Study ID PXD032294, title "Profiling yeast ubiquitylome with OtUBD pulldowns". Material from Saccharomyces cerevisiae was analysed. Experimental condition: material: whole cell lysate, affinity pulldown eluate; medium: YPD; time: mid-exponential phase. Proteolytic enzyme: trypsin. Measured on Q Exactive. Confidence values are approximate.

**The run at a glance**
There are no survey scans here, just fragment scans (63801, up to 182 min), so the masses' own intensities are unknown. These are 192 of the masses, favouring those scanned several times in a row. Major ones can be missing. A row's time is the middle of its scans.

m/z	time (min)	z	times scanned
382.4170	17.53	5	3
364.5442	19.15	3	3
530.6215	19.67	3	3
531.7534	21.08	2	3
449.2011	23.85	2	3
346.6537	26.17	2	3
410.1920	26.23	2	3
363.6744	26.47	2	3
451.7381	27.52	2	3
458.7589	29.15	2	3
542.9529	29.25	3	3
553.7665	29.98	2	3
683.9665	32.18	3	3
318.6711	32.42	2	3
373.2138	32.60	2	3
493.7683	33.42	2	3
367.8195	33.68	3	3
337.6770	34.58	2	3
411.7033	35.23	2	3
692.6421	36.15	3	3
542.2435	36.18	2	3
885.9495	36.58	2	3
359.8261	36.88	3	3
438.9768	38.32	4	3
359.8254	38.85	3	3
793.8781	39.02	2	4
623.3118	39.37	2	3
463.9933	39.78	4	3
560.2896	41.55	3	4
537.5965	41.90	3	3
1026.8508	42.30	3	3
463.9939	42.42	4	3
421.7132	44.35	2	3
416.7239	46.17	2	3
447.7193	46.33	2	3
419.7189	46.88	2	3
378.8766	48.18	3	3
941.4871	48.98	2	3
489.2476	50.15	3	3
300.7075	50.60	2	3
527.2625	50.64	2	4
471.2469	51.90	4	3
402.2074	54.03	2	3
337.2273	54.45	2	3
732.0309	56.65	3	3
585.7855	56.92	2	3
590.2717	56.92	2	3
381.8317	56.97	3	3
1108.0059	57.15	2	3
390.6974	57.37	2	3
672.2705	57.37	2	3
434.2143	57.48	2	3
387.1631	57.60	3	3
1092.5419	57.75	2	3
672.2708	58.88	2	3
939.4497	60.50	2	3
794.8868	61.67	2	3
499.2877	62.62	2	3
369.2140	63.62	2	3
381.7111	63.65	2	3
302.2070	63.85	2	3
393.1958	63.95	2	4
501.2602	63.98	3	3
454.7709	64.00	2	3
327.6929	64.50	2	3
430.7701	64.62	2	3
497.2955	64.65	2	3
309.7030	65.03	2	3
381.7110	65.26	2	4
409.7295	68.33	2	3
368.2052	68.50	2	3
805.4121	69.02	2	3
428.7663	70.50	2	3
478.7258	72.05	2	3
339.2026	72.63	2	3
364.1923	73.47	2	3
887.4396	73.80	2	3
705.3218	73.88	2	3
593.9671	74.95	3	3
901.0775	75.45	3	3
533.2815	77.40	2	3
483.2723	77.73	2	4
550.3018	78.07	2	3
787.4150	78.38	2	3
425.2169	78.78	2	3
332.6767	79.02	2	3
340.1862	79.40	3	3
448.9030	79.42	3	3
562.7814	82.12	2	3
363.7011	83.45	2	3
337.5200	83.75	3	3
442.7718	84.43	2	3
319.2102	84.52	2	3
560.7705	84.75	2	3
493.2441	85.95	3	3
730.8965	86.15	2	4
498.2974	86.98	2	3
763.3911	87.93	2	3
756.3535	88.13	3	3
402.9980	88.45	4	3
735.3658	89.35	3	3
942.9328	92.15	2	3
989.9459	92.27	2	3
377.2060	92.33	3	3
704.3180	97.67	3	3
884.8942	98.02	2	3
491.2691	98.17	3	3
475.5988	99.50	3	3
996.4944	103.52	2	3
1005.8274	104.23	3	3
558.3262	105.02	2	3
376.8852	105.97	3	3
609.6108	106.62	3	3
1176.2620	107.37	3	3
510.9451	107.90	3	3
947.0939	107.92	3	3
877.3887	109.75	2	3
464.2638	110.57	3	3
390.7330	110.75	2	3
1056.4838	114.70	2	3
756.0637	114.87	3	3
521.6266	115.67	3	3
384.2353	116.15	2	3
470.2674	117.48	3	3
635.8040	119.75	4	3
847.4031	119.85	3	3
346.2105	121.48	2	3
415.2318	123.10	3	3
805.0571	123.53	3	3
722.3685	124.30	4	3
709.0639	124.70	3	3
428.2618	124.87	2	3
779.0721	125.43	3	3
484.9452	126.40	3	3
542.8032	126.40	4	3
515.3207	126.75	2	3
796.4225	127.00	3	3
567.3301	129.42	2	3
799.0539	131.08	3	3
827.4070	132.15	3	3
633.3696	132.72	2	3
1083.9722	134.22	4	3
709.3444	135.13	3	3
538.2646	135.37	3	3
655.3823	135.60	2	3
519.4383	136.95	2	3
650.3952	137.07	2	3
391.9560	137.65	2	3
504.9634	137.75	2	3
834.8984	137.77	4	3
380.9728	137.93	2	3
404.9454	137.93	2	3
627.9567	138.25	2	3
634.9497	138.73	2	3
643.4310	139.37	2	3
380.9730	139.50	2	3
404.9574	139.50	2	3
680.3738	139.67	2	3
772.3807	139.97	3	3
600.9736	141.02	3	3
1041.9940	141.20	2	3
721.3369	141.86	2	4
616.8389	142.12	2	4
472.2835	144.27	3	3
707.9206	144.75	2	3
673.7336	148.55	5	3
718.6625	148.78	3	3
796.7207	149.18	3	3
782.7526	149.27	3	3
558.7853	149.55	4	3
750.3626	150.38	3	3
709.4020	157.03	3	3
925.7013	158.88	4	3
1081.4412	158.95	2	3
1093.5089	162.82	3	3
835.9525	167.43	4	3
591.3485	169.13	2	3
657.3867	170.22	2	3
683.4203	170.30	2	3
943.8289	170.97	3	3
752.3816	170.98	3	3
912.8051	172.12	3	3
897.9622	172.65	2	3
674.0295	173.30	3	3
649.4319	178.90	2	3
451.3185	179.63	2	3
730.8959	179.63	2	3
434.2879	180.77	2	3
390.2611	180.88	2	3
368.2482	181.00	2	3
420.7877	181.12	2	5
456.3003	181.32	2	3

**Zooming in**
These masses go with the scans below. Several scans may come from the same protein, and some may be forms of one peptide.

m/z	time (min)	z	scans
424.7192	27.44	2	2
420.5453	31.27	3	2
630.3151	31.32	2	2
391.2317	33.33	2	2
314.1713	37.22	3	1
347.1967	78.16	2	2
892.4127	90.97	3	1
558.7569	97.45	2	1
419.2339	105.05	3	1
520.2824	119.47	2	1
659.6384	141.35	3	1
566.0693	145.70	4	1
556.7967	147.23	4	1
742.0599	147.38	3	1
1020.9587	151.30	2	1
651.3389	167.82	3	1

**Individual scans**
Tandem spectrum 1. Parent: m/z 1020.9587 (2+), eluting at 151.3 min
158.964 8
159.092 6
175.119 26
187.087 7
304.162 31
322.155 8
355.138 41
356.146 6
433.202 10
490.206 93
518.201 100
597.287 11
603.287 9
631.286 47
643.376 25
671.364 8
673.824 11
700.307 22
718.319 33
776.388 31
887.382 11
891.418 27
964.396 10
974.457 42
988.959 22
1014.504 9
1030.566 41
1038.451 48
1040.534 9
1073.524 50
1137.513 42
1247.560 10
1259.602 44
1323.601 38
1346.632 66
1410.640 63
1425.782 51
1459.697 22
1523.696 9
Candidate sequences:
1. [-17.0265]-QGWYLSWVM[+15.9949]DTNKEER (99%)
From: Eukaryotic peptide chain release factor GTP-binding subunit (SUP35, P05453)
Peak annotations: 175.119 [y1], 304.162 [y2], 433.202 [y3], 776.388 [y6], 891.418 [y7], 1038.451 [y8], 1137.513 [y9], 1323.601 [y10], 1410.640 [y11], 1523.696 [y12], 355.138 [b3], 518.201 [b4], 631.286 [b5], 718.319 [b6], 974.457 [y8-64], 1073.524 [y9-64], 1259.602 [y10-64], 1346.632 [y11-64], 700.307 [b6-18], 887.382 [b7-17], 490.206 [a4], 603.287 [a5], 988.959 [precursor-64^2+], 159.092 [imm. W]

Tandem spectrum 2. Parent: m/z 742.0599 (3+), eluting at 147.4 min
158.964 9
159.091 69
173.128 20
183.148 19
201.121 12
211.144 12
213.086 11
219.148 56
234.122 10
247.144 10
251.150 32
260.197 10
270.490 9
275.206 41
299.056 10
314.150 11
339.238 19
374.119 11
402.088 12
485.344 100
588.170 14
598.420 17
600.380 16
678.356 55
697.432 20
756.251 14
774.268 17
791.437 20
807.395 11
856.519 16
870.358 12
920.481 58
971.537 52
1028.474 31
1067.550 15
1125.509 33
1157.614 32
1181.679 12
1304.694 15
Candidate sequences:
1. LHGLQELEFWDEEIPIKK (99%)
From: Uncharacterized protein YGR111W (YGR111W, P53265)
Peak annotations: 275.206 [y2], 485.344 [y4], 598.420 [y5], 856.519 [y7], 971.537 [y8], 1157.614 [y9], 1304.694 [y10], 251.150 [b2], 678.356 [b6], 791.437 [b7], 920.481 [b8], 1067.550 [b9], 183.148 [int(IP-28)], 211.144 [int(IP)], 339.238 [int(PIK)], 374.119 [int(DEE)], 159.091 [imm. W]

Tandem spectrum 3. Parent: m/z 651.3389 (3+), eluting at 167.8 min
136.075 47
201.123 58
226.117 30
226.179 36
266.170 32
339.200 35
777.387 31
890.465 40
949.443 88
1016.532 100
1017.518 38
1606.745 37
Candidate sequences:
1. YPQLFQLLTELENESK (60%)
From: Uncharacterized protein YGR111W (YGR111W, P53265), if the peptide is right
Peak annotations: 949.443 [y8], 777.387 [b6], 890.465 [b7], 339.200 [int(PQL)], 136.075 [imm. Y]

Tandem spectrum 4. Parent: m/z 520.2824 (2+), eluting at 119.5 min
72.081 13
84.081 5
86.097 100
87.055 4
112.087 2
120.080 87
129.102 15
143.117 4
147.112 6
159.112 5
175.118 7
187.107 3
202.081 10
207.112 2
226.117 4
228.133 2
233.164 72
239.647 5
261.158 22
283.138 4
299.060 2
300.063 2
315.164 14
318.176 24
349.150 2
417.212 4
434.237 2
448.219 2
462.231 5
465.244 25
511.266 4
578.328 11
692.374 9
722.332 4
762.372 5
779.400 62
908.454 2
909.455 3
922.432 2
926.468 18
Candidate sequences:
1. LFSNLFGNK (99%)
From: ADP-ribosylation factor 1 (ARF1, P11076) (or a close relative)
Peak annotations: 147.112 [y1], 318.176 [y3], 465.244 [y4], 578.328 [y5], 692.374 [y6], 926.468 [y8], 261.158 [b2], 462.231 [b4], 779.400 [b7], 129.102 [y1-18], 448.219 [y4-17], 908.454 [y8-18], 762.372 [b7-17], 233.164 [a2], 434.237 [a4], 202.081 [int(SN)], 228.133 [int(NL)], 315.164 [int(SNL)], 349.150 [int(FSN)], 84.081 [imm. K-17], 86.097 [imm. L/I], 87.055 [imm. N], 120.080 [imm. F]

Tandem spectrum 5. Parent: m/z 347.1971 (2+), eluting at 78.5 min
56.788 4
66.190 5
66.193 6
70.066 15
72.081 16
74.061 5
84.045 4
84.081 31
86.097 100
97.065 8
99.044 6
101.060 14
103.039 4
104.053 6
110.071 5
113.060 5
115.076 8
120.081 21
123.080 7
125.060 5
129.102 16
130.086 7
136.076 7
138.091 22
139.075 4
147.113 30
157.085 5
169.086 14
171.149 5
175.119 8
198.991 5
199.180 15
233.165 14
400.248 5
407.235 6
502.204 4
Candidate sequences: unidentified

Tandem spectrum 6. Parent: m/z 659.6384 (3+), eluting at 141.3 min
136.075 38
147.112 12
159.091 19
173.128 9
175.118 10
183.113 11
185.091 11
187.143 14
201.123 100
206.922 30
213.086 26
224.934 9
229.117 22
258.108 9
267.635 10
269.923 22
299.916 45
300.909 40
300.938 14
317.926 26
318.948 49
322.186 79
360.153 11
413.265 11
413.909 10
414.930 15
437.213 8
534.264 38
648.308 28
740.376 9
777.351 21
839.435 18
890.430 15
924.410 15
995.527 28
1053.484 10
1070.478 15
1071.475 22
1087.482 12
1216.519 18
Candidate sequences:
1. DIEQFKEYFENPDFR (99%)
From: Elongator complex protein 3 (ELP3, Q02908)
Peak annotations: 175.118 [y1], 322.186 [y2], 437.213 [y3], 534.264 [y4], 267.635 [y4^2+], 648.308 [y5], 777.351 [y6], 924.410 [y7], 1087.482 [y8], 1216.519 [y9], 229.117 [b2], 890.430 [b7], 1053.484 [b8], 201.123 [a2], 185.091 [int(PD-28)], 213.086 [int(PD)], 258.108 [int(EQ)], 360.153 [int(PDF)], 136.075 [imm. Y]

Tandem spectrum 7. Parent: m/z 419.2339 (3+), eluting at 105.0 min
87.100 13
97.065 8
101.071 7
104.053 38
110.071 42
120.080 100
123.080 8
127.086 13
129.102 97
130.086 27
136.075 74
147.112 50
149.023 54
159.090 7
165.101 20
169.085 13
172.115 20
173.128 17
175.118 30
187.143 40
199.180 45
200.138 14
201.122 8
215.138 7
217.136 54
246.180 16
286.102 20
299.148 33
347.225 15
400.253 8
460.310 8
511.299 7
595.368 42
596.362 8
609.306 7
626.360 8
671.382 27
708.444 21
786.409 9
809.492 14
Candidate sequences:
1. MIDSTLGHILR (90%)
From: Inhibitory regulator protein IRA2 (IRA2, P19158)
Peak annotations: 175.118 [y1], 595.368 [y5], 708.444 [y6], 809.492 [y7], 217.136 [a2], 104.053 [imm. M], 110.071 [imm. H]

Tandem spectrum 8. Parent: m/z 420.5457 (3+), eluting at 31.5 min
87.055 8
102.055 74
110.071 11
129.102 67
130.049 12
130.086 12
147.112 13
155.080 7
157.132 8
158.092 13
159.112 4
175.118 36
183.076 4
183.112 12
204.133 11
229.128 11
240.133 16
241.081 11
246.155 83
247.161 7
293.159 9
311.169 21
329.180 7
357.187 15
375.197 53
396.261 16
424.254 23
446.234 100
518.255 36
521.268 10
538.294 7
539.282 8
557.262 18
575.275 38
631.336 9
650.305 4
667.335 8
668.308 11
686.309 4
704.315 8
Candidate sequences:
1. EKALNEEAEAR (99%)
From: Large ribosomal subunit protein eL19A (RPL19A, P0CX82)
Peak annotations: 175.118 [y1], 246.155 [y2], 375.197 [y3], 446.234 [y4], 575.275 [y5], 704.315 [y6], 329.180 [b3], 158.092 [y1-17], 229.128 [y2-17], 357.187 [y3-18], 557.262 [y5-18], 686.309 [y6-18], 240.133 [b2-18], 311.169 [b3-18], 424.254 [b4-18], 538.294 [b5-18], 539.282 [b5-17], 667.335 [b6-18], 102.055 [a1], 87.055 [imm. N]

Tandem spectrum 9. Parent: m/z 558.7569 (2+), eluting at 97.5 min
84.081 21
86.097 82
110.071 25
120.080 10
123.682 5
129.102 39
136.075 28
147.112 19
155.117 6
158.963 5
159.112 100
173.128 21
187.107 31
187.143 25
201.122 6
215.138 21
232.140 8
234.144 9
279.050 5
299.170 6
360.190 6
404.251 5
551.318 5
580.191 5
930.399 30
Candidate sequences:
1. SVC[+45.9877]ETFAVSK (99%)
From: Elongator complex protein 3 (ELP3, Q02908)
Peak annotations: 147.112 [y1], 234.144 [y2], 404.251 [y4], 551.318 [y5], 930.399 [y8], 187.107 [b2], 129.102 [y1-18], 159.112 [a2], 84.081 [imm. K-17], 120.080 [imm. F]

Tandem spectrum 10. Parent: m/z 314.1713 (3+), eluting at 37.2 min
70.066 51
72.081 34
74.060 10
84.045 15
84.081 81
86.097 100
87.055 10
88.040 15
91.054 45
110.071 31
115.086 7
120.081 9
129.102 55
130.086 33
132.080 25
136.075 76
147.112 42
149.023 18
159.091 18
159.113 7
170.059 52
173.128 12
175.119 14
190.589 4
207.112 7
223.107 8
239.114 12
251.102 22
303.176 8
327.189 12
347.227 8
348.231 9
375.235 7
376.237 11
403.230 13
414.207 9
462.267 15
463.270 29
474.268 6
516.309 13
Candidate sequences:
1. WTHLANAK (99%)
From: Uncharacterized protein YGR111W (YGR111W, P53265)
Peak annotations: 147.112 [y1], 74.060 [y1^2+], 403.230 [y4], 516.309 [y5], 327.189 [y6^2+], 129.102 [y1-18], 130.086 [y1-17], 84.081 [imm. K-17], 86.097 [imm. L/I], 87.055 [imm. N], 110.071 [imm. H], 159.091 [imm. W]

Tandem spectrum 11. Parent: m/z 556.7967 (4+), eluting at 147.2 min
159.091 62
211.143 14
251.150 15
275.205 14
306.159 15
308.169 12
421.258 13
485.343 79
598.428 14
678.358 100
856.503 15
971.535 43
The same neutral mass as scan 2, in a different charge state and at about the same time. Shared peaks include that scan's b2, b6, y2, y4, y5, y7 and y8.
Candidate sequences:
1. LHGLQELEFWDEEIPIKK (99%)
From: Uncharacterized protein YGR111W (YGR111W, P53265)
Peak annotations: 275.205 [y2], 485.343 [y4], 598.428 [y5], 856.503 [y7], 971.535 [y8], 251.150 [b2], 308.169 [b3], 421.258 [b4], 678.358 [b6], 211.143 [int(IP)], 159.091 [imm. W]

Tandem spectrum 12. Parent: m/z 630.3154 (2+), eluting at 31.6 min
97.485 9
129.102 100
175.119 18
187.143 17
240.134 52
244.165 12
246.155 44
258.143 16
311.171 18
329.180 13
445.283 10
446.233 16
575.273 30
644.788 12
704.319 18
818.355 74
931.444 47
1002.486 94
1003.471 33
The same neutral mass as scan 8, at another charge and at about the same time. The peaks in common include that scan's b3, y1, y2, y4, y5 and y6.
Candidate sequences:
1. EKALNEEAEAR (99%)
From: Large ribosomal subunit protein eL19A (RPL19A, P0CX82)
Peak annotations: 175.119 [y1], 246.155 [y2], 446.233 [y4], 575.273 [y5], 704.319 [y6], 818.355 [y7], 931.444 [y8], 1002.486 [y9], 258.143 [b2], 329.180 [b3], 240.134 [b2-18], 311.171 [b3-18]

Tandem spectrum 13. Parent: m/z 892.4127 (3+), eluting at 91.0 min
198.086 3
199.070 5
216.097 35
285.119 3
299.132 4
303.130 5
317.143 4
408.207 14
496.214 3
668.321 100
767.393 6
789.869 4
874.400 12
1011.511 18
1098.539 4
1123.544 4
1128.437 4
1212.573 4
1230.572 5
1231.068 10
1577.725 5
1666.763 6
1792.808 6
Candidate sequences:
1. SQSQTYDSISHTQNSPFVPYSSSK (90%)
From: Casein kinase I homolog 3 (YCK3, P39962)
Peak annotations: 408.207 [y4], 668.321 [y6], 767.393 [y7], 1011.511 [y9], 1098.539 [y10], 1212.573 [y11], 789.869 [y14^2+], 1230.572 [y22^2+], 216.097 [b2], 303.130 [b3], 198.086 [b2-18], 199.070 [b2-17], 285.119 [b3-18], 299.132 [int(NSP)], 317.143 [int(SQT)], 1231.068 [y22^2+ 13C]

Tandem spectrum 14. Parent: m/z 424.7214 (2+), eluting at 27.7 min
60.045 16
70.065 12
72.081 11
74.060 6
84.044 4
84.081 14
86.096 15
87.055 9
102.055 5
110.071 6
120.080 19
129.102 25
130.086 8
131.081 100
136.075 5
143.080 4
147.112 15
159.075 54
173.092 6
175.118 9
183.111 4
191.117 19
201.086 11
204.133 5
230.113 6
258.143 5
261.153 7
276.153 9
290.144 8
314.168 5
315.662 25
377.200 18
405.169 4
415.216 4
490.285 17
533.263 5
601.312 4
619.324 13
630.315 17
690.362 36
Candidate sequences:
1. SAAEITEK (99%)
From: ADP-ribosylation factor 1 (ARF1, P11076) (or a close relative)
Peak annotations: 147.112 [y1], 276.153 [y2], 377.200 [y3], 490.285 [y4], 619.324 [y5], 690.362 [y6], 159.075 [b2], 230.113 [b3], 129.102 [y1-18], 130.086 [y1-17], 258.143 [y2-18], 601.312 [y5-18], 60.045 [a1], 131.081 [a2], 143.080 [int(AA)], 173.092 [int(AE-28)], 201.086 [int(AE)], 314.168 [int(AEI)], 415.216 [int(AEIT)], 74.060 [imm. T], 84.044 [imm. E-18], 84.081 [imm. K-17], 86.096 [imm. L/I], 102.055 [imm. E]

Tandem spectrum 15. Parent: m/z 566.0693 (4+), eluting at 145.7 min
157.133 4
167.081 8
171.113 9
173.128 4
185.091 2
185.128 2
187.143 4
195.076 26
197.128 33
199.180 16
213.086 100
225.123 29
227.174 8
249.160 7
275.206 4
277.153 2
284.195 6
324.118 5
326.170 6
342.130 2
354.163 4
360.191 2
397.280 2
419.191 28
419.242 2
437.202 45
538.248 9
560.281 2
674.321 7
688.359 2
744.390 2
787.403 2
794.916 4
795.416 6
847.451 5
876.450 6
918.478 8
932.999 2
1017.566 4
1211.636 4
Candidate sequences:
1. VAIIIYTLYGHVAATAEAEKK (90%)
From: Protoplast secreted protein 2 (PST2, Q12335)
Peak annotations: 275.206 [y2], 847.451 [y8], 918.478 [y9], 1017.566 [y10], 1211.636 [y12], 744.390 [y14^2+], 794.916 [y15^2+], 876.450 [y16^2+], 932.999 [y17^2+], 171.113 [b2], 284.195 [b3], 397.280 [b4], 795.416 [y15^2+ 13C]

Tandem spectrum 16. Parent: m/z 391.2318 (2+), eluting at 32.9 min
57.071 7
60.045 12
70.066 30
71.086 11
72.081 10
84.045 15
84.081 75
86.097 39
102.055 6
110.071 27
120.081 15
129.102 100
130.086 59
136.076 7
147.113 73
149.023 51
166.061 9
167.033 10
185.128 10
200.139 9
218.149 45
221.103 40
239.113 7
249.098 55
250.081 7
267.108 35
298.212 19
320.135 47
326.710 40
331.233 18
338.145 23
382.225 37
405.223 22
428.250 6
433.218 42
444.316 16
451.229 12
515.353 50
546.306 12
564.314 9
Candidate sequences:
1. EHALLAK (99%)
From: Eukaryotic peptide chain release factor GTP-binding subunit (SUP35, P05453)
Peak annotations: 147.113 [y1], 218.149 [y2], 331.233 [y3], 444.316 [y4], 515.353 [y5], 326.710 [y6^2+], 267.108 [b2], 338.145 [b3], 451.229 [b4], 564.314 [b5], 129.102 [y1-18], 130.086 [y1-17], 200.139 [y2-18], 249.098 [b2-18], 320.135 [b3-18], 433.218 [b4-18], 546.306 [b5-18], 102.055 [a1], 239.113 [a2], 382.225 [precursor-18^2+], 185.128 [int(AL)], 298.212 [int(ALL)], 84.045 [imm. E-18], 84.081 [imm. K-17], 86.097 [imm. L/I], 110.071 [imm. H]

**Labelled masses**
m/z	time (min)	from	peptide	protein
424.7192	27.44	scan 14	SAAEITEK	ARF1 (or a close relative)
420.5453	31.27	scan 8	EKALNEEAEAR	RPL19A
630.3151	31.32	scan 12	EKALNEEAEAR	RPL19A
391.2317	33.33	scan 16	EHALLAK	SUP35
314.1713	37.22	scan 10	WTHLANAK	YGR111W
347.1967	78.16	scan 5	no label	-
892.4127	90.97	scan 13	SQSQTYDSISHTQNSPFVPYSSSK	YCK3
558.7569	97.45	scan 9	SVC[+45.9877]ETFAVSK	ELP3
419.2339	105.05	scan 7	MIDSTLGHILR	IRA2
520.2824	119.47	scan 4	LFSNLFGNK	ARF1 (or a close relative)
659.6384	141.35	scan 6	DIEQFKEYFENPDFR	ELP3
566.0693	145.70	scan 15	VAIIIYTLYGHVAATAEAEKK	PST2
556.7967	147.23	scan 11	LHGLQELEFWDEEIPIKK	YGR111W
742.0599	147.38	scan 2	LHGLQELEFWDEEIPIKK	YGR111W
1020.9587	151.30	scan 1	[-17.0265]-QGWYLSWVM[+15.9949]DTNKEER	SUP35
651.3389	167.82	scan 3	YPQLFQLLTELENESK (uncertain)	YGR111W, if the peptide is right

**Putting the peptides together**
- Scans 1 and 16: 2 peptides of Eukaryotic peptide chain release factor GTP-binding subunit (SUP35, P05453). These scans cover residues 305-320 and 388-394 of its 685 residues.
- Scans 2, 10 and 11: 2 peptides of Uncharacterized protein YGR111W (YGR111W, P53265). These scans cover residues 23-30 and 334-351 of its 400 residues. Scan 3 may belong here too.
- Scans 4 and 14: 2 peptides of ADP-ribosylation factor 1 (ARF1, P11076). These scans cover residues 8-16 and 135-142 of its 181 residues. Each could also come from a close relative.
- Scans 6 and 9: 2 peptides of Elongator complex protein 3 (ELP3, Q02908). These scans cover residues 275-284 and 306-320 of its 557 residues.